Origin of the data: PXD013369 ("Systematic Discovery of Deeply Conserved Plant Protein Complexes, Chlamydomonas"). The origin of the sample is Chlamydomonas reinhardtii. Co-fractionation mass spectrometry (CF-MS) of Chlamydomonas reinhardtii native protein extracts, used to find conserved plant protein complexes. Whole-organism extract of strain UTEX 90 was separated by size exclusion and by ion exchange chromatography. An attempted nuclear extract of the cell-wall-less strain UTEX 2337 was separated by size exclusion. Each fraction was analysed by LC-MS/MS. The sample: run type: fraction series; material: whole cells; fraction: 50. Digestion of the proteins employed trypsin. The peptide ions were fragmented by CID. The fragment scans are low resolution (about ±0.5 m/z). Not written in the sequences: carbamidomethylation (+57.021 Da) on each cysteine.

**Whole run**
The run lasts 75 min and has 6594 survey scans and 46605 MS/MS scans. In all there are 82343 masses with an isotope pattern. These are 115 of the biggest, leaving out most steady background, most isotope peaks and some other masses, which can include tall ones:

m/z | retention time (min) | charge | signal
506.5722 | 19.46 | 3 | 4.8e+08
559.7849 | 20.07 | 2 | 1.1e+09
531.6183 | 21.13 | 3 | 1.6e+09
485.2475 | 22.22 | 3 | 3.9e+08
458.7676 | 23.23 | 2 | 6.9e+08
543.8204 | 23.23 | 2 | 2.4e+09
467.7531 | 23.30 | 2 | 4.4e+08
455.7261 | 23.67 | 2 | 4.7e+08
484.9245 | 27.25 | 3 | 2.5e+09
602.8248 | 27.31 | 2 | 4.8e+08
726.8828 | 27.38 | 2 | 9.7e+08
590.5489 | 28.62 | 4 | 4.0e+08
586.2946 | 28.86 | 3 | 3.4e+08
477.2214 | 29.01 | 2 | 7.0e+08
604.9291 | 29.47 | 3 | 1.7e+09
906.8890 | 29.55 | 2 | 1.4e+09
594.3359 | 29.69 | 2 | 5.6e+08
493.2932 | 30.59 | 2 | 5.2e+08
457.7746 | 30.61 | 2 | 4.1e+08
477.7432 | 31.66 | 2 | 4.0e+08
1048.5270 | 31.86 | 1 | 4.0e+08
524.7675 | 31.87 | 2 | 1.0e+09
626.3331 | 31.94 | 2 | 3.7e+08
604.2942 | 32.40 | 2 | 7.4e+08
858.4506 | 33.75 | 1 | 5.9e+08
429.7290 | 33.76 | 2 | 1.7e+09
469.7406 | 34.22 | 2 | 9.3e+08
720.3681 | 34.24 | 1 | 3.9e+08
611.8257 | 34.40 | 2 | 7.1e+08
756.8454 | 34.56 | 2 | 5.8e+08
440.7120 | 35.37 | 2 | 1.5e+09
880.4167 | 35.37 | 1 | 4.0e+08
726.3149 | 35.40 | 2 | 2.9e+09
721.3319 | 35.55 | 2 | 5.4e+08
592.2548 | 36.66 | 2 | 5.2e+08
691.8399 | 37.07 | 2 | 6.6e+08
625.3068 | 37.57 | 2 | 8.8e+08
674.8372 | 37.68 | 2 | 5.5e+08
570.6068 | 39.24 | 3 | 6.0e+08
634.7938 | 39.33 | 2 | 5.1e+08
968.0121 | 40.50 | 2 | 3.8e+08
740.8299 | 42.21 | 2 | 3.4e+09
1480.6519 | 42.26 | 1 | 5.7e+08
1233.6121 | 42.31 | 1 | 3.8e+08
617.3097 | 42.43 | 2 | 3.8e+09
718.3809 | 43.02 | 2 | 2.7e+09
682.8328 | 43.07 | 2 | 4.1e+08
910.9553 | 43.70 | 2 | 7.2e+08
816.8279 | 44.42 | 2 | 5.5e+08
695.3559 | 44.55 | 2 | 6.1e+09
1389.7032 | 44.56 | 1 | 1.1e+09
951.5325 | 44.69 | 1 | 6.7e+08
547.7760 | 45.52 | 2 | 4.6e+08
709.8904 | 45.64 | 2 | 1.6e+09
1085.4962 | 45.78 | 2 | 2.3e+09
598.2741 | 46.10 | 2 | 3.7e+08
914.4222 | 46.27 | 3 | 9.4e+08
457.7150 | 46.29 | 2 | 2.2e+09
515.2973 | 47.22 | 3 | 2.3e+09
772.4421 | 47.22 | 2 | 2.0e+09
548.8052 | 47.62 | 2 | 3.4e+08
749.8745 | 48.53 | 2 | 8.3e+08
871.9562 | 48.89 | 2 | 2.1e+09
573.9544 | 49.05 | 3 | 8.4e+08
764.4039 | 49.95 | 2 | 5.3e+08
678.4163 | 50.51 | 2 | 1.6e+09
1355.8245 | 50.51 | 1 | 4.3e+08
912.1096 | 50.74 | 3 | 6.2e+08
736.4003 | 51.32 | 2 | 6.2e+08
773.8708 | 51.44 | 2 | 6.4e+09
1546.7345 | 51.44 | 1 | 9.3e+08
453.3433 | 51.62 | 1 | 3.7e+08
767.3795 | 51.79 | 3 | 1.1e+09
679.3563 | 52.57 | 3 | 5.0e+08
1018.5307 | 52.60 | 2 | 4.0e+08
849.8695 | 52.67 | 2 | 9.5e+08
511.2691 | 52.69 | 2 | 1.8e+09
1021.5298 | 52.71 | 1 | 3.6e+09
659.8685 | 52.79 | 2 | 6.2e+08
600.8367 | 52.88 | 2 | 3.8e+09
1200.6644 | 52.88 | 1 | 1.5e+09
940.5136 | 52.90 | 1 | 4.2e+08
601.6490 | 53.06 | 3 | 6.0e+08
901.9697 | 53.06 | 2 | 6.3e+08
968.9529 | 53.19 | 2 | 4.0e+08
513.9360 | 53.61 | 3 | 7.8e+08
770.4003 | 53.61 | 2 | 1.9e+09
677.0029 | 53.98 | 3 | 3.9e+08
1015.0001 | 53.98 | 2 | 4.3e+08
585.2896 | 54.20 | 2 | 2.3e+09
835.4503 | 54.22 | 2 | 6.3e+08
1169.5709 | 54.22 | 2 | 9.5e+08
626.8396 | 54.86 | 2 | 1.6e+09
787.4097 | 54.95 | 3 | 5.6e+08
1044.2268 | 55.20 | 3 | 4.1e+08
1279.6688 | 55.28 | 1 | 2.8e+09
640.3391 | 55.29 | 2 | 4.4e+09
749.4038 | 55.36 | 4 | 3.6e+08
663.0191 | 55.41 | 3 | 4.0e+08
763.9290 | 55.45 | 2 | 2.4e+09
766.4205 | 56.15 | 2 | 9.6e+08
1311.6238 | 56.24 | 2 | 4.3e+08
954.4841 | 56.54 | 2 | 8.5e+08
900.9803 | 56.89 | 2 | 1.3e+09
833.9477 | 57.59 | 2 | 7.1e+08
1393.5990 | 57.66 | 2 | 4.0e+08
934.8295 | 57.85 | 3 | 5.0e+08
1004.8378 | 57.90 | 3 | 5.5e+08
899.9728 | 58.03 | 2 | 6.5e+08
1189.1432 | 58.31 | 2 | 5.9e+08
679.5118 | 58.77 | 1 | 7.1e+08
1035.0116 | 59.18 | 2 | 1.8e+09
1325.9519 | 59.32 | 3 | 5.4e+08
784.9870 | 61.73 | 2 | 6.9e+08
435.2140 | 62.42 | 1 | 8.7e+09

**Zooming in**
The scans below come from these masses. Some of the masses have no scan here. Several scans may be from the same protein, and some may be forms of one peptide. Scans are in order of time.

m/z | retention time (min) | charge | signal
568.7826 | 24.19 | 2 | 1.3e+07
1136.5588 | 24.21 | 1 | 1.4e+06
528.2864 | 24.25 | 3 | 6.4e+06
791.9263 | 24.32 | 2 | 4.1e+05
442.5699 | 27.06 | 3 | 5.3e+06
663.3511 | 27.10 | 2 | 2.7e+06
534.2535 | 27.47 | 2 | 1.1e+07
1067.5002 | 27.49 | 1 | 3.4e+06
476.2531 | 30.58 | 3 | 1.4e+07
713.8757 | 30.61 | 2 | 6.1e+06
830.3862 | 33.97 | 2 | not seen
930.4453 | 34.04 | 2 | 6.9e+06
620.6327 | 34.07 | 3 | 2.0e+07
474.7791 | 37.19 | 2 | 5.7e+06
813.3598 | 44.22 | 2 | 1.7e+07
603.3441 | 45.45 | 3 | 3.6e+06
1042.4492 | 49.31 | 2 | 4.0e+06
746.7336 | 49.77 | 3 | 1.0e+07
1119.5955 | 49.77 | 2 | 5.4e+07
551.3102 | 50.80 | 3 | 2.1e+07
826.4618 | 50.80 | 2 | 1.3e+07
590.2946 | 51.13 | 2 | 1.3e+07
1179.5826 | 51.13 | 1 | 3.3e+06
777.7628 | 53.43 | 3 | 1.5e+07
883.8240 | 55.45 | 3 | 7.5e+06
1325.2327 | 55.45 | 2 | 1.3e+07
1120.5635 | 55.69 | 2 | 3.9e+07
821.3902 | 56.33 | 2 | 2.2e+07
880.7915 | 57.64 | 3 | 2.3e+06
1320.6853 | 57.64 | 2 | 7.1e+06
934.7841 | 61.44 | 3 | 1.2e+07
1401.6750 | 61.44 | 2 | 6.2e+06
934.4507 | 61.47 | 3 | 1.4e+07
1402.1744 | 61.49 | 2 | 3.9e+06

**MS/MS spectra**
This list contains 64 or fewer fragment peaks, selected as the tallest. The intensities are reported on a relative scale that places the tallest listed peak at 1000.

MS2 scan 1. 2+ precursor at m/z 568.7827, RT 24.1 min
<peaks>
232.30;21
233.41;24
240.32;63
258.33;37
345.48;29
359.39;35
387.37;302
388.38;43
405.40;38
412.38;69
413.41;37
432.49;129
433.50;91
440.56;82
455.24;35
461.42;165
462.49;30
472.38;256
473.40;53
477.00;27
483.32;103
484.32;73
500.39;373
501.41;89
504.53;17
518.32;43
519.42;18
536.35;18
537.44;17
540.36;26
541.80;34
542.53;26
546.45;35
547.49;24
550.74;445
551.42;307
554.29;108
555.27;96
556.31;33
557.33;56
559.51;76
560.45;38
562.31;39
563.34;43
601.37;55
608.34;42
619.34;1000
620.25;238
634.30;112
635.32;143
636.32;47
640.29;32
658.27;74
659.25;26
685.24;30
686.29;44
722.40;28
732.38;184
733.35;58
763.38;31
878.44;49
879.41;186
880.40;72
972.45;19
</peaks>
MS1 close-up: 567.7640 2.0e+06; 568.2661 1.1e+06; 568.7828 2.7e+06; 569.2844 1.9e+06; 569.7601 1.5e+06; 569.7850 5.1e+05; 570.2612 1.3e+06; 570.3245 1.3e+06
Top candidate: EQFIGTGDAAK
Assignment confidence: 99%
Labelled peaks: 619.34 is y7, 500.39 is b4-H2O, 620.25 is y7 M+1, 879.41 is y9, 732.38 is y8, 461.42 is y5, 501.41 is b4-H2O M+1, 440.56 is y9²⁺, 658.27 is b6-H2O, 880.40 is y9 M+1, 557.33 is b5-H2O, 601.37 is y7-H2O, 518.32 is b4, 562.31 is y6, 462.49 is y5 M+1, 972.45 is b10-H2O, 519.42 is b4 M+1

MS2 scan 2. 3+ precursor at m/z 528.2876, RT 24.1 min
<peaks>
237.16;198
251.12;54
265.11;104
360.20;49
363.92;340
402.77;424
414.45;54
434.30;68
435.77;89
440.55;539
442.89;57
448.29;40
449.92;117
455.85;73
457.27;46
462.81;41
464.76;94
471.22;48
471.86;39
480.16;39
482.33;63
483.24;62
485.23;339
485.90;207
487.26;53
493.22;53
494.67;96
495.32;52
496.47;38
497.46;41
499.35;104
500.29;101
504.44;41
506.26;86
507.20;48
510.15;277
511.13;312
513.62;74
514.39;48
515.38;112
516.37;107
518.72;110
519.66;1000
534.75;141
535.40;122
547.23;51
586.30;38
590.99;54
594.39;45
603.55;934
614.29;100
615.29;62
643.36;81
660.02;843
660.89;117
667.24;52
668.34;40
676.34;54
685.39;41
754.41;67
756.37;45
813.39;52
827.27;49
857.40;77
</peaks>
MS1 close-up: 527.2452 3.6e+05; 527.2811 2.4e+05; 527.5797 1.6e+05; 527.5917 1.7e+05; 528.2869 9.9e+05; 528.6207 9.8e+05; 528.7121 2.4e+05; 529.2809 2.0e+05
Top candidate: TYLHVAGDNLPARR
Assignment confidence: 99%
Labelled peaks: 603.55 is y11²⁺, 660.02 is y12²⁺, 440.55 is y12³⁺, 402.77 is y11³⁺, 363.92 is y6²⁺, 485.23 is y9²⁺, 237.16 is a2, 534.75 is y10²⁺, 449.92 is y8²⁺, 515.38 is b4, 265.11 is b2, 499.35 is y4, 614.29 is b5, 494.67 is y13³⁺, 857.40 is b8, 360.20 is b3-H2O, 685.39 is b6

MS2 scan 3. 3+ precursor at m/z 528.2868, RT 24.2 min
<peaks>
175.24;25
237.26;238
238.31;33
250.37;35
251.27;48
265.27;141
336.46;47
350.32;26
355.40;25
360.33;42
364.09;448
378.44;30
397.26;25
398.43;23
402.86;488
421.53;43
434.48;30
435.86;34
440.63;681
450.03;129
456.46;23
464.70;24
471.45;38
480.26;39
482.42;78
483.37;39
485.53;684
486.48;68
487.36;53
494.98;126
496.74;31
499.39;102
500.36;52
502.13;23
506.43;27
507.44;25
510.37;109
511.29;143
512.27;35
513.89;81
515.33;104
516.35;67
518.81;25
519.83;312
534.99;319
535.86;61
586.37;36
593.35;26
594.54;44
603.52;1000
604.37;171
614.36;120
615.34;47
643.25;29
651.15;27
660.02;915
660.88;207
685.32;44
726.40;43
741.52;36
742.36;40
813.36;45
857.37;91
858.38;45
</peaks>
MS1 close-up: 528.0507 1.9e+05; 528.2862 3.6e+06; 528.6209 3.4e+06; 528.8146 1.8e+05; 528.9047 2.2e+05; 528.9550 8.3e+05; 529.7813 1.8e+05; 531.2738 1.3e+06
The same precursor as scan 2 and at about the same time. Recurring here: that scan's y8²⁺, y9²⁺, y10²⁺, y11²⁺, y11³⁺, y12²⁺, y12³⁺ and y13³⁺.
Top candidate: TYLHVAGDNLPARR
Assignment confidence: 99%
Labelled peaks: 603.52 is y11²⁺, 660.02 is y12²⁺, 485.53 is y9²⁺, 440.63 is y12³⁺, 402.86 is y11³⁺, 364.09 is y6²⁺, 534.99 is y10²⁺, 237.26 is a2, 265.27 is b2, 450.03 is y8²⁺, 494.98 is y13³⁺, 614.36 is b5, 515.33 is b4, 499.39 is y4, 857.37 is b8, 615.34 is b5 M+1, 858.38 is b8 M+1, 685.32 is b6, 726.40 is y6, 742.36 is b7, 741.52 is y13²⁺, 350.32 is a3, 175.24 is y1

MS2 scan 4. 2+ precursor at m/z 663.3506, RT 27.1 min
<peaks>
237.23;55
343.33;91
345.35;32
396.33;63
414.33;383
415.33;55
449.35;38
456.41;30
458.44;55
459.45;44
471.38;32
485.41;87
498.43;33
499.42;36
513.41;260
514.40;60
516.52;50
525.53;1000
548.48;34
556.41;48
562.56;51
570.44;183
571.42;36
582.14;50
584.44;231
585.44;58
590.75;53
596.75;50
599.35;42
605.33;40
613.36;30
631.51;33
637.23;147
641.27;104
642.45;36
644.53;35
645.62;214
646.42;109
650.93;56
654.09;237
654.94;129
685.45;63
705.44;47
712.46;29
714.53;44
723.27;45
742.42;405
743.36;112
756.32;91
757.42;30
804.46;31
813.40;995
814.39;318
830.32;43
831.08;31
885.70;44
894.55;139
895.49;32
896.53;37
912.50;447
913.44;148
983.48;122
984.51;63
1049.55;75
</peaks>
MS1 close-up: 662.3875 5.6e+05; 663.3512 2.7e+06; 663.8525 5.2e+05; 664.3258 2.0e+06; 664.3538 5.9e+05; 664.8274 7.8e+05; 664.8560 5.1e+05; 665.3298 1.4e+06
Top candidate: YLHVAGDNLPAR
Assignment confidence: 99%
Labelled peaks: 525.53 is y10²⁺, 813.40 is y8, 912.50 is y9, 742.42 is y7, 414.33 is b3, 814.39 is y8 M+1, 513.41 is b4, 584.44 is b5, 570.44 is y5, 913.44 is y9 M+1, 894.55 is y9-H2O, 983.48 is b9, 743.36 is y7 M+1, 641.27 is b6, 343.33 is y3, 756.32 is b7, 485.41 is a4, 1049.55 is y10, 396.33 is b3-H2O, 685.45 is y6, 984.51 is b9 M+1, 514.40 is b4 M+1, 585.44 is b5 M+1, 415.33 is b3 M+1, 556.41 is a5, 642.45 is b6 M+1, 571.42 is y5 M+1, 757.42 is b7 M+1, 456.41 is y4

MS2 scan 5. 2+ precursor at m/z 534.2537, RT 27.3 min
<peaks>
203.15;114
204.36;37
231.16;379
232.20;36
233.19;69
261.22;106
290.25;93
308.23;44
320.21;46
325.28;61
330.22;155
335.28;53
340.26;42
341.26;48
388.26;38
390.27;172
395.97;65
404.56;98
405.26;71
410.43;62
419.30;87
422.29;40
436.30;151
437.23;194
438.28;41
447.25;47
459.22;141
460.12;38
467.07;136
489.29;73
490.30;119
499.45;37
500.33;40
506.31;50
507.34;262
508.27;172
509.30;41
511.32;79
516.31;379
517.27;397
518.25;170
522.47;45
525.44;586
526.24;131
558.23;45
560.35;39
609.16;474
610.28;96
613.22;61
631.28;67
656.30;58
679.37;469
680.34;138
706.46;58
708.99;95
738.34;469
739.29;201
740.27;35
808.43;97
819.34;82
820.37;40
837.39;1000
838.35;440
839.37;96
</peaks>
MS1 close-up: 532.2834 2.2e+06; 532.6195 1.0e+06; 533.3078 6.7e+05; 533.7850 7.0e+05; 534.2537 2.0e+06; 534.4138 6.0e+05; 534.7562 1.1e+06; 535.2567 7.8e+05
Top candidate: TEVETAFDR
Assignment confidence: 99%
Labelled peaks: 837.39 is y7, 525.44 is precursor-H2O²⁺, 609.16 is y5, 738.34 is y6, 838.35 is y7 M+1, 231.16 is b2, 739.29 is y6 M+1, 437.23 is y3, 508.27 is y4, 330.22 is b3, 459.22 is b4, 490.30 is y4-H2O, 203.15 is a2, 610.28 is y5 M+1, 290.25 is y2, 419.30 is y7²⁺ or y3-H2O, 631.28 is b6, 613.22 is b6-H2O, 509.30 is y4 M+1, 438.28 is y3 M+1, 560.35 is b5, 460.12 is b4 M+1

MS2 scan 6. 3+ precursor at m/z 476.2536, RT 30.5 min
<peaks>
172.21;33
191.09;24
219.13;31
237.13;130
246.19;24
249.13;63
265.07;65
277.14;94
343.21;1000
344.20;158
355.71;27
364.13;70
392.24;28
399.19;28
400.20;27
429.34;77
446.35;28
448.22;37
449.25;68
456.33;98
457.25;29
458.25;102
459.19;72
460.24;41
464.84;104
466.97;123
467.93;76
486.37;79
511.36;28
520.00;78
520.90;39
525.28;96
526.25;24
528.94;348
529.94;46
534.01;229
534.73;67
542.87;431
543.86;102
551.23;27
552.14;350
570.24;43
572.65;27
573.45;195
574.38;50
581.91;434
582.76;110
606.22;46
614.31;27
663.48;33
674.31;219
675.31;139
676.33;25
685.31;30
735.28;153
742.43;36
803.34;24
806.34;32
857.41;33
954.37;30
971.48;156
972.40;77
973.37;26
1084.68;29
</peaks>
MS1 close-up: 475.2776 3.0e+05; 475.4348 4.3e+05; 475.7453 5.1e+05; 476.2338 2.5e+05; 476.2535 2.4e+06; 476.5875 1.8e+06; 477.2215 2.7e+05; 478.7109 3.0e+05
Relative to scan 4, the neutral mass is about 101.05 Da heavier. Shared peaks include scan 4's y4, y5 and y10²⁺. Shifted by that mass: that scan's b4 to 614.31 (b5 here), b7 to 857.41 (b8 here), b9 to 1084.68 (b10 here).
Top candidate: TYLHVAGDNLPAR
Assignment confidence: 99%
Labelled peaks: 343.21 is y3 or y6²⁺, 581.91 is y11²⁺, 542.87 is b10²⁺, 534.01 is b10-H2O²⁺, 971.48 is b9, 237.13 is a2, 456.33 is y4, 525.28 is y10²⁺, 486.37 is b9²⁺, 429.34 is b8²⁺, 972.40 is b9 M+1, 265.07 is b2, 570.24 is y5, 857.41 is b8, 663.48 is y12²⁺, 457.25 is y4 M+1, 1084.68 is b10, 614.31 is b5, 246.19 is y2

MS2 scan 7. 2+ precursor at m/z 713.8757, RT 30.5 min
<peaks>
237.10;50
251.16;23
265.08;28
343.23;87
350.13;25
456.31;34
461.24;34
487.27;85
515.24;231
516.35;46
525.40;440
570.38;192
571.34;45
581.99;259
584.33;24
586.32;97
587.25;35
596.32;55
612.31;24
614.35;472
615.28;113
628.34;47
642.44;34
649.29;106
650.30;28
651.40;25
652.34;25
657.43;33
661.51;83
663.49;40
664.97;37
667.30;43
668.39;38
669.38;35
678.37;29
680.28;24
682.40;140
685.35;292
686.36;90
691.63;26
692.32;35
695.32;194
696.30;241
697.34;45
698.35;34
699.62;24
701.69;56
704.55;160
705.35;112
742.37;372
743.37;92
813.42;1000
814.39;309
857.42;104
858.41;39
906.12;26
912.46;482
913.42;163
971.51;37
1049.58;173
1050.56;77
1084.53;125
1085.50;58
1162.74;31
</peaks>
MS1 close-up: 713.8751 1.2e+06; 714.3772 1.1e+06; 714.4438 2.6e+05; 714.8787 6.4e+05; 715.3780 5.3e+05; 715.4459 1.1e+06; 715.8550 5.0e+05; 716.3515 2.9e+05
The same neutral mass as scan 6, at another charge and at about the same time. Recurring here: scan 6's b8, b9, b10, y4, y5, y10²⁺, y11²⁺ and y12²⁺.
Top candidate: TYLHVAGDNLPAR
Assignment confidence: 99%
Labelled peaks: 813.42 is y8, 912.46 is y9, 614.35 is b5, 525.40 is y10²⁺, 742.37 is y7, 814.39 is y8 M+1, 685.35 is y6 or b6, 581.99 is y11²⁺, 515.24 is b4, 570.38 is y5, 1049.58 is y10, 913.42 is y9 M+1, 1084.53 is b10, 615.28 is b5 M+1, 857.42 is b8, 586.32 is a5, 743.37 is y7 M+1, 343.23 is y3, 487.27 is a4, 1050.56 is y10 M+1, 1085.50 is b10 M+1, 596.32 is b5-H2O, 237.10 is a2, 516.35 is b4 M+1, 571.34 is y5 M+1, 663.49 is y12²⁺, 858.41 is b8 M+1, 971.51 is b9, 456.31 is y4, 657.43 is a6, 1162.74 is y11, 265.08 is b2, 350.13 is a3

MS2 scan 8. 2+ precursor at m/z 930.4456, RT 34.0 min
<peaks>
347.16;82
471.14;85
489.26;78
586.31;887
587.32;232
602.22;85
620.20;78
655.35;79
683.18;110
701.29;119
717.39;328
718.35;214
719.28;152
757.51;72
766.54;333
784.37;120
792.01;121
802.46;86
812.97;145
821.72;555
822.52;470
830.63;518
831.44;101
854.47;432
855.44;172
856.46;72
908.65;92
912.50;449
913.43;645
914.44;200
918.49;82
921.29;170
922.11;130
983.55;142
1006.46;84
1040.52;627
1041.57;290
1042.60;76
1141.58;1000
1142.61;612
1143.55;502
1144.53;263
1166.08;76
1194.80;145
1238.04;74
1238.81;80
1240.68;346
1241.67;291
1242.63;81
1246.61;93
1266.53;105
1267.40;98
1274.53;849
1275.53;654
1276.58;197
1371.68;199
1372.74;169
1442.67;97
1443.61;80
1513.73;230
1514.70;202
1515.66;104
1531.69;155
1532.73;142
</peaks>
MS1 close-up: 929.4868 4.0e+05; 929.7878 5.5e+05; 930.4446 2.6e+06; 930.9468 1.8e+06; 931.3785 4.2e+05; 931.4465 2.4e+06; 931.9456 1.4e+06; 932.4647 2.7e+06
Top candidate: TVQCMVTGEHMPAASIK
Assignment confidence: 99%
Labelled peaks: 1141.58 is y11, 586.31 is y6, 1274.53 is b11, 1275.53 is b11 M+1, 1040.52 is y10, 1142.61 is y11 M+1, 830.63 is y15²⁺, 854.47 is y8, 1240.68 is y12, 766.54 is y14²⁺, 717.39 is y7, 1241.67 is y12 M+1, 1041.57 is y10 M+1, 587.32 is y6 M+1, 1513.73 is b14 or y14-H2O, 1371.68 is y13, 855.44 is y8 M+1, 921.29 is precursor-H2O²⁺, 1372.74 is y13 M+1, 1531.69 is y14, 1532.73 is y14 M+1, 983.55 is y9, 701.29 is b6-H2O, 1442.67 is b13, 802.46 is b7-H2O, 471.14 is b4-H2O, 602.22 is b5-H2O, 1006.46 is b9, 347.16 is y3, 1443.61 is b13 M+1, 620.20 is b5

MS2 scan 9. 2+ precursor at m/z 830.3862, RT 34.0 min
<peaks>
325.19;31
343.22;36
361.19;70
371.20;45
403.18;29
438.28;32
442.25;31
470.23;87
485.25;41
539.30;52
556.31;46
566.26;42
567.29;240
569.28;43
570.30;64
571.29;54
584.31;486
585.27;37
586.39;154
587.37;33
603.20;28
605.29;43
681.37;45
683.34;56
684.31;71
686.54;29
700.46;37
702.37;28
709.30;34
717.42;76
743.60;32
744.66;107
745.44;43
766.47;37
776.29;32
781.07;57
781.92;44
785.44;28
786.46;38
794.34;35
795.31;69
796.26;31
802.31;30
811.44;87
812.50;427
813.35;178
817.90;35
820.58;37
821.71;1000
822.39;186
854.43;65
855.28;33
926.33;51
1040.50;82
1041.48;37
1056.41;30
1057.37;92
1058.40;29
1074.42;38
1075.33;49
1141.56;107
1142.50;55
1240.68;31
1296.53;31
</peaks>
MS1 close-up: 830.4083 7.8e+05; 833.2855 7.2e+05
Relative to scan 8, the neutral mass is about 200.12 Da lighter. Recurring here: that scan's y6, y7, y8, y10, y11 and y12. Shifted by that mass: that scan's b11 to 1074.42 (b9 here).
Top candidate: QCMVTGEHMPAASIK
Assignment confidence: 99%
Labelled peaks: 821.71 is precursor-H2O²⁺, 586.39 is y6, 1141.56 is y11, 1057.37 is b9-NH3, 1040.50 is y10, 717.42 is y7, 854.43 is y8, 1142.50 is y11 M+1, 926.33 is b8-NH3, 569.28 is y6-NH3, 1074.42 is b9, 700.46 is y7-NH3, 1041.48 is y10 M+1, 587.37 is y6 M+1, 855.28 is y8 M+1, 1240.68 is y12, 1296.53 is b12-NH3, 1056.41 is b9-H2O, 1058.40 is b9-NH3 M+1, 403.18 is b3-NH3, 603.20 is b5-NH3

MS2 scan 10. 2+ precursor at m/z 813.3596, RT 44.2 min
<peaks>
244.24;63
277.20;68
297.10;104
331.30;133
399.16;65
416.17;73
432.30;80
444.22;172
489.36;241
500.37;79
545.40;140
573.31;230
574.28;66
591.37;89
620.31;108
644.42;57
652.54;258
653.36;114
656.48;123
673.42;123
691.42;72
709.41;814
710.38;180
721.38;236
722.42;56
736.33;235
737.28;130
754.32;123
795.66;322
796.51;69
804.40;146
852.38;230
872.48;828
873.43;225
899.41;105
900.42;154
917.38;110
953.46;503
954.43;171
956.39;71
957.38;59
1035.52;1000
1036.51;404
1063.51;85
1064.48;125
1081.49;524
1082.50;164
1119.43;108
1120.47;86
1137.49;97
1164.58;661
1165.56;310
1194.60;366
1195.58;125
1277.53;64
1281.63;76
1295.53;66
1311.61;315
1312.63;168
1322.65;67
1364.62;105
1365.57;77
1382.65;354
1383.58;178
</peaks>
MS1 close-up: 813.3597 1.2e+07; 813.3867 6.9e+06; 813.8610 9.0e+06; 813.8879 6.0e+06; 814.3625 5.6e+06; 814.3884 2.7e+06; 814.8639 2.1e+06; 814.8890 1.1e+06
Top candidate: ENAFEYYGYSASPK
Assignment confidence: 98%
Labelled peaks: 1035.52 is y9, 872.48 is y8, 709.41 is y7, 1164.58 is y10, 1036.51 is y9 M+1, 1382.65 is y12, 1311.61 is y11, 1165.56 is y10 M+1, 652.54 is y6, 489.36 is y5, 736.33 is b6-H2O, 573.31 is b5-H2O, 873.43 is y8 M+1, 710.38 is y7 M+1, 1383.58 is y12 M+1, 444.22 is b4-H2O, 1312.63 is y11 M+1, 900.42 is b7-NH3, 804.40 is precursor-H2O²⁺, 331.30 is y3, 754.32 is b6, 656.48 is y11²⁺, 653.36 is y6 M+1, 917.38 is b7, 1119.43 is b9-H2O, 899.41 is b7-H2O, 1364.62 is b12-H2O, 297.10 is b3-H2O, 1137.49 is b9, 591.37 is b5, 691.42 is y7-H2O, 956.39 is b8-H2O, 1295.53 is b11, 1277.53 is b11-H2O

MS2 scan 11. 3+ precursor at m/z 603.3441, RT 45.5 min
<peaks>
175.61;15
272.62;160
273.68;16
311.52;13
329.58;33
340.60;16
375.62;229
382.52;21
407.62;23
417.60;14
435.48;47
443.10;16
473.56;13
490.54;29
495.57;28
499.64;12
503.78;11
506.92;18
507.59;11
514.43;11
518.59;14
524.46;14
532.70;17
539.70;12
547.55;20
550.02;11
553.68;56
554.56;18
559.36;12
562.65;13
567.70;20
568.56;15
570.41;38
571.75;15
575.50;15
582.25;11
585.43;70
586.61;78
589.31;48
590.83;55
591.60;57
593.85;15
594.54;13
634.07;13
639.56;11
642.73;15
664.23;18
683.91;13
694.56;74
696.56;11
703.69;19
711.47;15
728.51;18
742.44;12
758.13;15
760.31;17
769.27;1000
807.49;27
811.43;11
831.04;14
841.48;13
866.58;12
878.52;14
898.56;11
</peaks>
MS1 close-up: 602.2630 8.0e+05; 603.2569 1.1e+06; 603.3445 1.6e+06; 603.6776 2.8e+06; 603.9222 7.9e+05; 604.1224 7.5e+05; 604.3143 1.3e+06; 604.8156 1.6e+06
Top candidate: RTFLPLLGVTSVHDPR
Assignment confidence: 99%
Labelled peaks: 769.27 is b14²⁺, 272.62 is y2

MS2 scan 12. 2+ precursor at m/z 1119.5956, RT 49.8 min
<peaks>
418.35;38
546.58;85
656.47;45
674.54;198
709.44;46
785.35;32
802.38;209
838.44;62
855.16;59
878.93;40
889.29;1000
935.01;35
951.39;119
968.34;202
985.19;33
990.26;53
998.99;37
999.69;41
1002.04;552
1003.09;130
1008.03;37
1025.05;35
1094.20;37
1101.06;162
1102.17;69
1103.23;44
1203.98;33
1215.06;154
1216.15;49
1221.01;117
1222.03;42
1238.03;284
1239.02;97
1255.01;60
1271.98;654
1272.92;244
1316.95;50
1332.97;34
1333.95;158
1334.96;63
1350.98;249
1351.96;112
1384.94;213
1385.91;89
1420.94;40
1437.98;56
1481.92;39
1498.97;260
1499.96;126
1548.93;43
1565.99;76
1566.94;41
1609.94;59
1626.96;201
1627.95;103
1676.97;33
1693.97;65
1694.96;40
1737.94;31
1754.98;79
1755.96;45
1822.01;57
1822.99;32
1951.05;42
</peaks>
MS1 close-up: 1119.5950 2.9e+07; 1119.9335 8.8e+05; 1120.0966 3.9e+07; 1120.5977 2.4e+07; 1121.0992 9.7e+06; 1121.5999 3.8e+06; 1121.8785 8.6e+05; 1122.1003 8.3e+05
Top candidate: LEQLQQNLGNVLSQQQEIR
Assignment confidence: 99%
Labelled peaks: 1271.98 is y11, 1238.03 is b11, 1498.97 is y13, 1350.98 is b12, 1272.92 is y11 M+1, 1384.94 is y12, 1626.96 is y14, 1101.06 is y9, 1333.95 is b12-NH3, 1215.06 is y10, 1499.96 is y13 M+1, 1221.01 is b11-NH3, 1351.96 is b12 M+1, 1627.95 is y14 M+1, 1239.02 is b11 M+1, 1385.91 is y12 M+1, 1754.98 is y15, 1565.99 is b14, 1102.17 is y9 M+1, 1693.97 is b15, 1334.96 is b12-NH3 M+1, 1255.01 is y11-NH3, 1609.94 is y14-NH3, 1822.01 is b16, 1437.98 is b13, 1216.15 is y10 M+1, 656.47 is y5-NH3, 1755.96 is y15 M+1, 1548.93 is b14-NH3, 1951.05 is b17, 1222.03 is b11-NH3 M+1, 1566.94 is b14 M+1, 1694.96 is b15 M+1, 1420.94 is b13-NH3, 1481.92 is y13-NH3, 998.99 is y17²⁺, 1332.97 is b12-H2O, 1676.97 is b15-NH3, 1822.99 is b16 M+1

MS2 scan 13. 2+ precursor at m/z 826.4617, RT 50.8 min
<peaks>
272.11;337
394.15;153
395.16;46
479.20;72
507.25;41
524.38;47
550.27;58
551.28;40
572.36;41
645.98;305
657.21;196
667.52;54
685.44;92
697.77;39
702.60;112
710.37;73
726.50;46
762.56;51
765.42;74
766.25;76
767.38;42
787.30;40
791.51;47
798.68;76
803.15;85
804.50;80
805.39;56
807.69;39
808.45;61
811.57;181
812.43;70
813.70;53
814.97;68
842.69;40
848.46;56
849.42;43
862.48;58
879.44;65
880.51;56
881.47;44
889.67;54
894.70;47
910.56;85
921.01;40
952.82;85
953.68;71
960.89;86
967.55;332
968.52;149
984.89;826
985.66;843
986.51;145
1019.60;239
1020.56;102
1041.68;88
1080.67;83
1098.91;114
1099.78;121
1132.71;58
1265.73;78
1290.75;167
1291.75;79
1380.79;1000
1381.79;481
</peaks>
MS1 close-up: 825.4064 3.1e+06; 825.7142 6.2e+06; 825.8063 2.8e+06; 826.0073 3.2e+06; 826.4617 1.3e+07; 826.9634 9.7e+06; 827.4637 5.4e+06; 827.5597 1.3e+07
Top candidate: TFLPLLGVTSVHDPR
Assignment confidence: 99%
Labelled peaks: 1380.79 is b13, 1381.79 is b13 M+1, 272.11 is y2, 967.55 is y9, 645.98 is y12²⁺, 811.57 is y7, 1290.75 is y12, 968.52 is y9 M+1, 702.60 is y13²⁺, 685.44 is b6, 910.56 is y8, 1080.67 is y10, 1291.75 is y12 M+1, 1265.73 is b12, 710.37 is y6, 812.43 is y7 M+1, 667.52 is b6-H2O, 524.38 is y4, 507.25 is y4-NH3, 572.36 is b5

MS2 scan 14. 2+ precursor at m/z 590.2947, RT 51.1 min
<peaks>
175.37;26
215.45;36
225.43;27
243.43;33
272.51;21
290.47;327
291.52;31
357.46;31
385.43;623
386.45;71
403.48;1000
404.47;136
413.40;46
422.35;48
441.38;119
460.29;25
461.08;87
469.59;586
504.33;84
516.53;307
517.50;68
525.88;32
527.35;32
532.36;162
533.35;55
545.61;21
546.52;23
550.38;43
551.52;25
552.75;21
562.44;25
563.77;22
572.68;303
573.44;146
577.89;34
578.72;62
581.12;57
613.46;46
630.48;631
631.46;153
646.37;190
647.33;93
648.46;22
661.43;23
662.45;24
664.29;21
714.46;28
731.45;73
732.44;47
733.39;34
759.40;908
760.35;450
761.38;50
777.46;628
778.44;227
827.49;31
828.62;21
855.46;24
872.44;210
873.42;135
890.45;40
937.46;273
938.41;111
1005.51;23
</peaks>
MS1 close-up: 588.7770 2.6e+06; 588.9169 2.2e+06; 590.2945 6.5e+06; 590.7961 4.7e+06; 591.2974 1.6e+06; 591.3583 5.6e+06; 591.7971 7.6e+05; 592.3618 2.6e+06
Top candidate: ELCFNILDR
Assignment confidence: 99%
Labelled peaks: 403.48 is y3 or b3, 630.48 is y5, 777.46 is y6 or b6, 385.43 is b3-H2O or y3-H2O, 469.59 is y7²⁺, 290.47 is y2, 516.53 is y4, 937.46 is y7, 872.44 is b7-H2O, 646.37 is b5-H2O, 532.36 is b4-H2O, 631.46 is y5 M+1, 873.42 is b7-H2O M+1, 938.41 is y7 M+1, 647.33 is b5-H2O M+1, 517.50 is y4 M+1, 533.35 is b4-H2O M+1, 613.46 is y5-NH3, 550.38 is b4, 890.45 is b7, 243.43 is b2, 175.37 is y1, 1005.51 is b8, 664.29 is b5

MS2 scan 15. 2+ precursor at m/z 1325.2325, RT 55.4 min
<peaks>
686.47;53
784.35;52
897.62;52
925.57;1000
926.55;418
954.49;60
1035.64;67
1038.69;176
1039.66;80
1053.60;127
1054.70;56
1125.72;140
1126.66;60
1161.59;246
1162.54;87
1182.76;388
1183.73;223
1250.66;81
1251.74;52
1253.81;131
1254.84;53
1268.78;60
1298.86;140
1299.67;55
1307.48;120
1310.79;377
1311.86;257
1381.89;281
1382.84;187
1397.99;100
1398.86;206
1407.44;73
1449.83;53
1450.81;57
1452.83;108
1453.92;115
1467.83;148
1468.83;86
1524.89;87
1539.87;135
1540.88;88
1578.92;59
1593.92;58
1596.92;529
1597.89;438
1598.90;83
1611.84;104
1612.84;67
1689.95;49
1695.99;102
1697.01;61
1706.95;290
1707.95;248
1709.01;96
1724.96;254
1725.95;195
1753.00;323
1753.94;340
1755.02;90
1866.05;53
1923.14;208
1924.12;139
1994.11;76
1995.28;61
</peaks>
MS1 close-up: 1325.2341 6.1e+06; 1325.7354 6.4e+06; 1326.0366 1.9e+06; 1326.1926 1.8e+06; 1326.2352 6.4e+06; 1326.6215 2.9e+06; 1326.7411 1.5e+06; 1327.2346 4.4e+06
Top candidate: LAIEASAAGLGVGSAAGAGSLPAAAVVLER
Assignment confidence: 99%
Labelled peaks: 925.57 is y9, 1596.92 is y18, 1597.89 is y18 M+1, 926.55 is y9 M+1, 1182.76 is y12, 1310.79 is y14, 1753.94 is y20 M+1, 1753.00 is y20, 1706.95 is b21-H2O, 1381.89 is y15, 1311.86 is y14 M+1, 1724.96 is b21, 1707.95 is b21-H2O M+1, 1183.73 is y12 M+1, 1923.14 is y22, 1725.95 is b21 M+1, 1382.84 is y15 M+1, 1038.69 is y10, 1467.83 is b18, 1125.72 is y11, 1924.12 is y22 M+1, 1539.87 is y17, 1253.81 is y13, 1053.60 is b12, 1453.92 is y16 M+1, 1452.83 is y16, 1611.84 is b20, 1695.99 is y19, 1540.88 is y17 M+1, 1524.89 is b19, 1468.83 is b18 M+1, 1250.66 is b15-H2O, 1039.66 is y10 M+1, 1994.11 is y23, 1035.64 is b12-H2O, 1612.84 is b20 M+1, 1995.28 is y23 M+1, 1126.66 is y11 M+1, 954.49 is b11, 1578.92 is y18-H2O, 1593.92 is b20-H2O, 1450.81 is b18-NH3, 1054.70 is b12 M+1, 1254.84 is y13 M+1, 1449.83 is b18-H2O, 686.47 is y6, 1866.05 is y21, 897.62 is b10, 784.35 is b9

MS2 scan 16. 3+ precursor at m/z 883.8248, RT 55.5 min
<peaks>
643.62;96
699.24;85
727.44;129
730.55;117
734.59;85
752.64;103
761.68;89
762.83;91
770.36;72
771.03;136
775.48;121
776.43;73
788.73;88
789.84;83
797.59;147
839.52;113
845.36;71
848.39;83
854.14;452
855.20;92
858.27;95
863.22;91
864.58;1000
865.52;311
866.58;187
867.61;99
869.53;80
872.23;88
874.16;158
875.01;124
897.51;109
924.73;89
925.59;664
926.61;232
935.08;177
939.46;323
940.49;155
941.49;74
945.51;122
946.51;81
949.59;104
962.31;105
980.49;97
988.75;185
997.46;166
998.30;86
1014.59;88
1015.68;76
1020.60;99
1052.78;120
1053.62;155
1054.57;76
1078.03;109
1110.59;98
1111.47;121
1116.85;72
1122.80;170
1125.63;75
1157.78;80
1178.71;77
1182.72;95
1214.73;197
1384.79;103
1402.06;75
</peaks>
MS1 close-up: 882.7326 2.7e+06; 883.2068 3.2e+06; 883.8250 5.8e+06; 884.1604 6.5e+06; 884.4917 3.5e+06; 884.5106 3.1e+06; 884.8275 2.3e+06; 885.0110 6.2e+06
Same neutral mass as scan 15, in a different charge state and at about the same time. Shared peaks include that scan's b10, b12, y9, y11 and y12.
Top candidate: LAIEASAAGLGVGSAAGAGSLPAAAVVLER
Assignment confidence: 90%
Labelled peaks: 925.59 is y9, 854.14 is b21-H2O²⁺, 926.61 is y9 M+1, 997.46 is y23²⁺, 1053.62 is b12, 727.44 is b8, 897.51 is b10, 962.31 is y22²⁺, 1110.59 is b13, 1182.72 is y12, 863.22 is b21²⁺, 734.59 is b18²⁺, 848.39 is y19²⁺, 869.53 is a10, 1054.57 is b12 M+1, 1125.63 is y11, 770.36 is y17²⁺

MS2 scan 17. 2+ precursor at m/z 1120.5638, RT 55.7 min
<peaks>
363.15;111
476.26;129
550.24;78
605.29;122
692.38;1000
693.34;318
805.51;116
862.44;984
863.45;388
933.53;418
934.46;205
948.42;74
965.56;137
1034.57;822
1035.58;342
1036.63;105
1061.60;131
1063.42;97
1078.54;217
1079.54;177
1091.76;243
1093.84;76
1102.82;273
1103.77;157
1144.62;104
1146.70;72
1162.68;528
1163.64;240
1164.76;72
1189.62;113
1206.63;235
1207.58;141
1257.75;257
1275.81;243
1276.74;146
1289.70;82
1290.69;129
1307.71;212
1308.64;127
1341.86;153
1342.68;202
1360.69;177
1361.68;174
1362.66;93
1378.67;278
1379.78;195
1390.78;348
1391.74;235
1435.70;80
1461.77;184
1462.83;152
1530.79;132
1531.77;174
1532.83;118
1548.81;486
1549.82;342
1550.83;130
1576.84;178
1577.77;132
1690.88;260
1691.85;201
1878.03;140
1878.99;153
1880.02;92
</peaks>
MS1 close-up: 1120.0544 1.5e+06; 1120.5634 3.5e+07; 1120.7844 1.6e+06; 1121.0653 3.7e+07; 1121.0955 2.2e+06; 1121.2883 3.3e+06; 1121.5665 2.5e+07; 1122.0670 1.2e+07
Top candidate: AFFALNDADLQTAGISELSTR
Assignment confidence: 99%
Labelled peaks: 692.38 is y6, 862.44 is y8, 1034.57 is y10, 1162.68 is y11, 1548.81 is b15, 933.53 is y9, 863.45 is y8 M+1, 1390.78 is y13, 1035.58 is y10 M+1, 1549.82 is b15 M+1, 693.34 is y6 M+1, 1378.67 is b13, 1690.88 is y16, 1257.75 is y12-H2O, 1275.81 is y12, 1163.64 is y11 M+1, 1391.74 is y13 M+1, 1206.63 is b11, 1078.54 is b10, 1307.71 is b12, 934.46 is y9 M+1, 1691.85 is y16 M+1, 1379.78 is b13 M+1, 1461.77 is y14, 1576.84 is y15, 1360.69 is b13-H2O, 1079.54 is b10 M+1, 1531.77 is b15-NH3, 1878.99 is b18 M+1, 1462.83 is y14 M+1, 1276.74 is y12 M+1, 1207.58 is b11 M+1, 1878.03 is b18, 965.56 is b9, 1530.79 is b15-H2O, 1577.77 is y15 M+1, 1061.60 is b10-NH3, 1290.69 is b12-NH3, 476.26 is y4, 1308.64 is b12 M+1, 605.29 is y5, 1532.83 is b15-NH3 M+1, 805.51 is y7, 1189.62 is b11-NH3, 363.15 is y3, 1144.62 is y11-H2O, 1289.70 is b12-H2O, 1435.70 is b14, 550.24 is b5, 948.42 is b9-NH3

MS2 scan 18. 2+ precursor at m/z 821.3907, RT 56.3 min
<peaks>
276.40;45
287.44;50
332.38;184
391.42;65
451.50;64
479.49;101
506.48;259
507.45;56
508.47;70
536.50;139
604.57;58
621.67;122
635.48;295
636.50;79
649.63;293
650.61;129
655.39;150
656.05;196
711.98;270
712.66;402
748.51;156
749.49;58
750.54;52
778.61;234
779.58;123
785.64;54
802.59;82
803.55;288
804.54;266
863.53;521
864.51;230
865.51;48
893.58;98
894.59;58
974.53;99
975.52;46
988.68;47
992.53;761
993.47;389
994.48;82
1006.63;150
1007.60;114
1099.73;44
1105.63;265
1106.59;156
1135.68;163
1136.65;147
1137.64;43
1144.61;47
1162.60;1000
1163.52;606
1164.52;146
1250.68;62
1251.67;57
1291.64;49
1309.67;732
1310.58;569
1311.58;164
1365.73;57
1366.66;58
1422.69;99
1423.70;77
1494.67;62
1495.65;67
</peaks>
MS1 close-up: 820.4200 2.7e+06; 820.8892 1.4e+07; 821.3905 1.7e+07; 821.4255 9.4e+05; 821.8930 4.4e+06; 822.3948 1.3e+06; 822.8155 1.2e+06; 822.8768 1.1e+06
Top candidate: AFIFGLEDLEDDEK selected as M+1
Assignment confidence: 99%
Labelled peaks: 1162.60 is y10, 992.53 is y8, 1309.67 is y11, 1163.52 is y10 M+1, 1310.58 is y11 M+1, 863.53 is y7, 993.47 is y8 M+1, 635.48 is y5, 649.63 is b6, 711.98 is y12²⁺, 1105.63 is y9, 506.48 is y4, 778.61 is b7, 864.51 is y7 M+1, 332.38 is b3, 1135.68 is b10, 748.51 is y6, 1106.59 is y9 M+1, 1006.63 is b9, 655.39 is y11²⁺, 1136.65 is b10 M+1, 536.50 is b5, 650.61 is b6 M+1, 779.58 is b7 M+1, 1007.60 is b9 M+1, 479.49 is b4, 974.53 is y8-H2O, 1422.69 is y12, 893.58 is b8, 636.50 is y5 M+1, 1423.70 is y12 M+1, 508.47 is a5, 391.42 is y3, 451.50 is a4, 1250.68 is b11, 749.49 is y6 M+1, 894.59 is b8 M+1, 1366.66 is b12 M+1, 1365.73 is b12, 1251.67 is b11 M+1, 507.45 is y4 M+1, 785.64 is y13²⁺, 1291.64 is y11-H2O, 988.68 is b9-H2O, 1144.61 is y10-H2O, 276.40 is y2

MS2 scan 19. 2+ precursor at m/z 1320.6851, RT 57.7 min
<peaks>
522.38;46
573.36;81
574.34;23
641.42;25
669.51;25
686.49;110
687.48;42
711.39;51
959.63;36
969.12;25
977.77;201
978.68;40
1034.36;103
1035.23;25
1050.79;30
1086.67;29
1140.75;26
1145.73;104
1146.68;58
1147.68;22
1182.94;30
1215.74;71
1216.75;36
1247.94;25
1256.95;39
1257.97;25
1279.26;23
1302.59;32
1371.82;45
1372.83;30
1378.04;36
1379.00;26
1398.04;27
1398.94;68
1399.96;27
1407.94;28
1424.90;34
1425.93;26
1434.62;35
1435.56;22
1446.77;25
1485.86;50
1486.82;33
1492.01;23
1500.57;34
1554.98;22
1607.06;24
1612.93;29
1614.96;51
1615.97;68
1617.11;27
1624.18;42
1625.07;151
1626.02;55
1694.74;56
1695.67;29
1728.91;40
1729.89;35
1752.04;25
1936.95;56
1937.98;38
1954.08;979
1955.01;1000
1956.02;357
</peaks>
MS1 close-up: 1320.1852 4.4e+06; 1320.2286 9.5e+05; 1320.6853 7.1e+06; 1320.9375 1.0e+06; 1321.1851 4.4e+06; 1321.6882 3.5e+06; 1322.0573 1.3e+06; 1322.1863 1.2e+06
Top candidate: FQLAIIPQNENGVECYQIYVLK selected as M+1
Assignment confidence: 50%
Alternatives: FQLAIIPQNEN[Deamidated]GVECYQIYVLK, probability 20%; FQLAIIPQN[Deamidated]ENGVECYQIYVLK, probability 10%; FELAIIPQNENGVECYQIYVLK, probability 5%
Labelled peaks (best match): 1955.01 is y16 M+1, 1954.08 is y16, 977.77 is y16²⁺, 686.49 is b6, 1034.36 is y17²⁺, 573.36 is b5, 1215.74 is y9, 1936.95 is y16-NH3, 1614.96 is y13, 1485.86 is y12, 522.38 is y4, 1371.82 is y11, 687.48 is b6 M+1, 1728.91 is y14, 1937.98 is y16-NH3 M+1, 1216.75 is y9 M+1, 1729.89 is y14 M+1, 1424.90 is b13, 1486.82 is y12 M+1, 1372.83 is y11 M+1, 1086.67 is y8, 1407.94 is b13-NH3, 1425.93 is b13 M+1, 669.51 is b6-NH3, 574.34 is b5 M+1

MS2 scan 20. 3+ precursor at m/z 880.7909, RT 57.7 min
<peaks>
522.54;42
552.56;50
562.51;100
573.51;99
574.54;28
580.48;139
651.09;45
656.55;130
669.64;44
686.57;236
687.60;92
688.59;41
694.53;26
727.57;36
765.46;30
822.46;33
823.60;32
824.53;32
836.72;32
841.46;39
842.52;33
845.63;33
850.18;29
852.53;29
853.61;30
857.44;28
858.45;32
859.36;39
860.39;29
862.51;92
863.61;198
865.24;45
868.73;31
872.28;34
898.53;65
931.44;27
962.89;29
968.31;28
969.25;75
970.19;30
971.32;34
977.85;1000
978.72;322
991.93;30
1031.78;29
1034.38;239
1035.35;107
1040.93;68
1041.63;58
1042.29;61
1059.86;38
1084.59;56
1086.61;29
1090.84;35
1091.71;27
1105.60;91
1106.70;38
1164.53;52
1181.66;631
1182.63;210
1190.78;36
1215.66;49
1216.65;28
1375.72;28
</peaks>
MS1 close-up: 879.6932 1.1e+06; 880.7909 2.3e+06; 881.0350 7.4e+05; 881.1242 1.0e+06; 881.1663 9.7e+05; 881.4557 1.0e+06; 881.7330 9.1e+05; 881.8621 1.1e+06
Top candidate: FQLAIIPQNENGVECYQIYVLK selected as M+1
Assignment confidence: 85%
Labelled peaks: 977.85 is y16²⁺, 1181.66 is b20-H2O²⁺, 1034.38 is y17²⁺, 686.57 is b6 or y11²⁺, 573.51 is b5, 1215.66 is y9, 865.24 is y14²⁺, 522.54 is y4, 1090.84 is y18²⁺, 1086.61 is y8, 1216.65 is y9 M+1, 574.54 is b5 M+1

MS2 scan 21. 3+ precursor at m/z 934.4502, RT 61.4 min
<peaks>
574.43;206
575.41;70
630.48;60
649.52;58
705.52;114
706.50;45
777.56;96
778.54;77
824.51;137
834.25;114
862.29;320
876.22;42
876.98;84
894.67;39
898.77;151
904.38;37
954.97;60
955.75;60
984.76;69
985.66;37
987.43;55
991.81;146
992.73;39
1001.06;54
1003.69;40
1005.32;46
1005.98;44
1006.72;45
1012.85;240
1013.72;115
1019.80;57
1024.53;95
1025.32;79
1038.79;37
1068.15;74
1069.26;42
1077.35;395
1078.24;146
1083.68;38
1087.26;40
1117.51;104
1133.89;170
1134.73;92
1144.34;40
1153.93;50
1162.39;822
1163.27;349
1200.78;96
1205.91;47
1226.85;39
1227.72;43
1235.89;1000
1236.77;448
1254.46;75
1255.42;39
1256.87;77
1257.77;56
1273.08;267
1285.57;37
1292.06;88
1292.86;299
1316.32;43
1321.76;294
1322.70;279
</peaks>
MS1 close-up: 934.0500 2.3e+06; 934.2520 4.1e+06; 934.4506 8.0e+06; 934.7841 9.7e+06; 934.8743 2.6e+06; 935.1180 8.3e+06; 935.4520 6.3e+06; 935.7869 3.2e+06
Top candidate: AFIFGLEDLEDDEKELCFNILDR
Assignment confidence: 99%
Labelled peaks: 1235.89 is y20²⁺, 1162.39 is y19²⁺, 1077.35 is y17²⁺, 1012.85 is y16²⁺ or b17²⁺, 1133.89 is y18²⁺, 898.77 is y14²⁺, 834.25 is y13²⁺, 1117.51 is b10-H2O, 777.56 is y6, 1292.06 is y21²⁺, 630.48 is y5, 954.97 is y15²⁺, 649.52 is b6

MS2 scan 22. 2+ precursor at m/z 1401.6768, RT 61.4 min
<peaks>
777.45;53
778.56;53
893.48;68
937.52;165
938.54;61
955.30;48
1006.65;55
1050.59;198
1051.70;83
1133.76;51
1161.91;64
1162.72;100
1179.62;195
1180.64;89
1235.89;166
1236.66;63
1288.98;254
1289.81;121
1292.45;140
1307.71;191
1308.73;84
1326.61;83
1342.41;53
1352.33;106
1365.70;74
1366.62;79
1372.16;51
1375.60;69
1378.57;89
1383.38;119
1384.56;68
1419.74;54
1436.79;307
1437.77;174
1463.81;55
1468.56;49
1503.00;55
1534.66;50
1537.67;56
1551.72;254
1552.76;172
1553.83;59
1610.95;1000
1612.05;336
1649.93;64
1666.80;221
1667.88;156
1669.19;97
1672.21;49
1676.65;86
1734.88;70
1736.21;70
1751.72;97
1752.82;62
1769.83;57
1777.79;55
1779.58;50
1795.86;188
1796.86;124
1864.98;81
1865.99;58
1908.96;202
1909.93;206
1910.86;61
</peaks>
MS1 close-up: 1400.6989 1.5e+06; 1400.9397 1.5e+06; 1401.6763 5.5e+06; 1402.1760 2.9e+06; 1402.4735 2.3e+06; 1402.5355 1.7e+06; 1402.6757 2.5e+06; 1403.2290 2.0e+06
Top candidate: AFIFGLEDLEDDEKELCFNILDR selected as M+1
Assignment confidence: 99%
Labelled peaks: 1436.79 is y11, 1551.72 is y12, 1666.80 is y13, 1909.93 is y15 M+1, 1908.96 is y15, 1050.59 is y8, 1179.62 is y9, 1307.71 is y10, 1795.86 is y14, 1437.77 is y11 M+1, 1552.76 is y12 M+1, 1235.89 is y20²⁺, 937.52 is y7, 1667.88 is y13 M+1, 1292.45 is y21²⁺, 1796.86 is y14 M+1, 1751.72 is b15, 1180.64 is y9 M+1, 1308.73 is y10 M+1, 1051.70 is y8 M+1, 1864.98 is b16, 1366.62 is b12 M+1, 1365.70 is b12, 1734.88 is b15-NH3, 893.48 is b8, 1649.93 is y13-NH3, 1752.82 is b15 M+1, 938.54 is y7 M+1, 1865.99 is b16 M+1, 1006.65 is b9, 1777.79 is y14-H2O, 1419.74 is y11-NH3, 778.56 is b7, 777.45 is y6, 1133.76 is y18²⁺, 1534.66 is y12-NH3

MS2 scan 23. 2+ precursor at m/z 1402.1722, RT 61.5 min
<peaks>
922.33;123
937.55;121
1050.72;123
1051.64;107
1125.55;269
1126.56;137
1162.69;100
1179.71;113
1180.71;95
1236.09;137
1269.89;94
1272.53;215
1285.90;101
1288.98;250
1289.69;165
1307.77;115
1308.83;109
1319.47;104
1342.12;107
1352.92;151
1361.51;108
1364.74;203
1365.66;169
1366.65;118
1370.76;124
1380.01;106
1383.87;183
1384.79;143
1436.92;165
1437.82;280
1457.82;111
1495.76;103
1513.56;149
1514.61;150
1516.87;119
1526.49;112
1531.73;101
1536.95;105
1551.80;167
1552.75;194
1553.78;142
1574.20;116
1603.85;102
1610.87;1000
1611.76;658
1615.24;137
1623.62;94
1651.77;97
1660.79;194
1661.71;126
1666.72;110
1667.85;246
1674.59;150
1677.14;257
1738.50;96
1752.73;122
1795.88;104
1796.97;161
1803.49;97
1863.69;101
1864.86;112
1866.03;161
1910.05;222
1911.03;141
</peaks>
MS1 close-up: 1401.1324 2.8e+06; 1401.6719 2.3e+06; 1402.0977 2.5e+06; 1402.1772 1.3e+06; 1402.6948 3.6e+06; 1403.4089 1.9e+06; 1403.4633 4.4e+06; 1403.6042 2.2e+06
Top candidate: AFIFGLEDLEDDEKELCFNILDR selected as M+2
Assignment confidence: 85%
Alternatives: AFIFGLEDLEDDEKELCFN[Deamidated]ILDR selected as M+1, probability 5%
Labelled peaks (best match): 1552.75 is y12 M+1, 1551.80 is y12, 1289.69 is y10-H2O, 1436.92 is y11, 1050.72 is y8, 937.55 is y7, 1307.77 is y10, 1179.71 is y9, 1666.72 is y13, 1308.83 is y10 M+1, 1795.88 is y14, 1180.71 is y9 M+1

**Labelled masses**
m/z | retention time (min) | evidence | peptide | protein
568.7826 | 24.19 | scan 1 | EQFIGTGDAAK | HNH nuclease domain-containing protein (A8J1M7)
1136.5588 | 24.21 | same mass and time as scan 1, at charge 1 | EQFIGTGDAAK | HNH nuclease domain-containing protein (A8J1M7)
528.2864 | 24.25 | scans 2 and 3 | TYLHVAGDNLPARR | HNH nuclease domain-containing protein (A8J1M7)
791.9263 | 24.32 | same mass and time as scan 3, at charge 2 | TYLHVAGDNLPARR | HNH nuclease domain-containing protein (A8J1M7)
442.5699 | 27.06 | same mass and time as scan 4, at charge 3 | YLHVAGDNLPAR | HNH nuclease domain-containing protein (A8J1M7)
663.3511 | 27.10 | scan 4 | YLHVAGDNLPAR | HNH nuclease domain-containing protein (A8J1M7)
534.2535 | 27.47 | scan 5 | TEVETAFDR | HNH nuclease domain-containing protein (A8J1M7)
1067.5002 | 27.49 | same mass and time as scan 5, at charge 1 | TEVETAFDR | HNH nuclease domain-containing protein (A8J1M7)
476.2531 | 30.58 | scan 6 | TYLHVAGDNLPAR | HNH nuclease domain-containing protein (A8J1M7)
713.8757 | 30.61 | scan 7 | TYLHVAGDNLPAR | HNH nuclease domain-containing protein (A8J1M7)
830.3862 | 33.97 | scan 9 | QCMVTGEHMPAASIK | HNH nuclease domain-containing protein (A8J1M7)
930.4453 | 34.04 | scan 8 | TVQCMVTGEHMPAASIK | HNH nuclease domain-containing protein (A8J1M7)
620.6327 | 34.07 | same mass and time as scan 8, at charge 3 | TVQCMVTGEHMPAASIK | HNH nuclease domain-containing protein (A8J1M7)
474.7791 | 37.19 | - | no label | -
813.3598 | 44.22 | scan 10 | ENAFEYYGYSASPK | HNH nuclease domain-containing protein (A8J1M7)
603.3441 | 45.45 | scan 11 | RTFLPLLGVTSVHDPR | HNH nuclease domain-containing protein (A8J1M7)
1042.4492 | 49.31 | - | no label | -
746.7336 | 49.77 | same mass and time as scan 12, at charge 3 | LEQLQQNLGNVLSQQQEIR | HNH nuclease domain-containing protein (A8J1M7)
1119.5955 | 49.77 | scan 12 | LEQLQQNLGNVLSQQQEIR | HNH nuclease domain-containing protein (A8J1M7)
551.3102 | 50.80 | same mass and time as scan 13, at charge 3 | TFLPLLGVTSVHDPR | HNH nuclease domain-containing protein (A8J1M7)
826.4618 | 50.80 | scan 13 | TFLPLLGVTSVHDPR | HNH nuclease domain-containing protein (A8J1M7)
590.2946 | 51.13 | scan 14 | ELCFNILDR | HNH nuclease domain-containing protein (A8J1M7)
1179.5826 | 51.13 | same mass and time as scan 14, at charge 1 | ELCFNILDR | HNH nuclease domain-containing protein (A8J1M7)
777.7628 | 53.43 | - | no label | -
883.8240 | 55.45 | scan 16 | LAIEASAAGLGVGSAAGAGSLPAAAVVLER | HNH nuclease domain-containing protein (A8J1M7)
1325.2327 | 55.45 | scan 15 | LAIEASAAGLGVGSAAGAGSLPAAAVVLER | HNH nuclease domain-containing protein (A8J1M7)
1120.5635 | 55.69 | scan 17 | AFFALNDADLQTAGISELSTR | HNH nuclease domain-containing protein (A8J1M7)
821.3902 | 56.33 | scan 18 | AFIFGLEDLEDDEK selected as M+1 | HNH nuclease domain-containing protein (A8J1M7)
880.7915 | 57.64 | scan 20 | FQLAIIPQNENGVECYQIYVLK selected as M+1 | HNH nuclease domain-containing protein (A8J1M7)
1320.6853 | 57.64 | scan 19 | FQLAIIPQNENGVECYQIYVLK selected as M+1 (only a guess) | HNH nuclease domain-containing protein (A8J1M7), if the peptide is right
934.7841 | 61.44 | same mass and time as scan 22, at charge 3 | AFIFGLEDLEDDEKELCFNILDR selected as M+1 | HNH nuclease domain-containing protein (A8J1M7)
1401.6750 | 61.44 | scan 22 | AFIFGLEDLEDDEKELCFNILDR selected as M+1 | HNH nuclease domain-containing protein (A8J1M7)
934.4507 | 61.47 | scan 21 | AFIFGLEDLEDDEKELCFNILDR | HNH nuclease domain-containing protein (A8J1M7)
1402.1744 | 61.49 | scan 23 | AFIFGLEDLEDDEKELCFNILDR selected as M+2 | HNH nuclease domain-containing protein (A8J1M7)

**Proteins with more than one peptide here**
- Scans 1, 2, 3, 4, 5, 6, 7, 8, 9, 10, 11, 12, 13, 14, 15, 16, 17, 18, 20, 21, 22 and 23: 17 peptides of HNH nuclease domain-containing protein (CHLRE_09g403900v5, A8J1M7). These scans cover residues 9-31, 42-62, 67-115, 146-176, 187-202, 209-239, 248-258 and 270-283 of its 348 residues. Scan 19 may belong here too.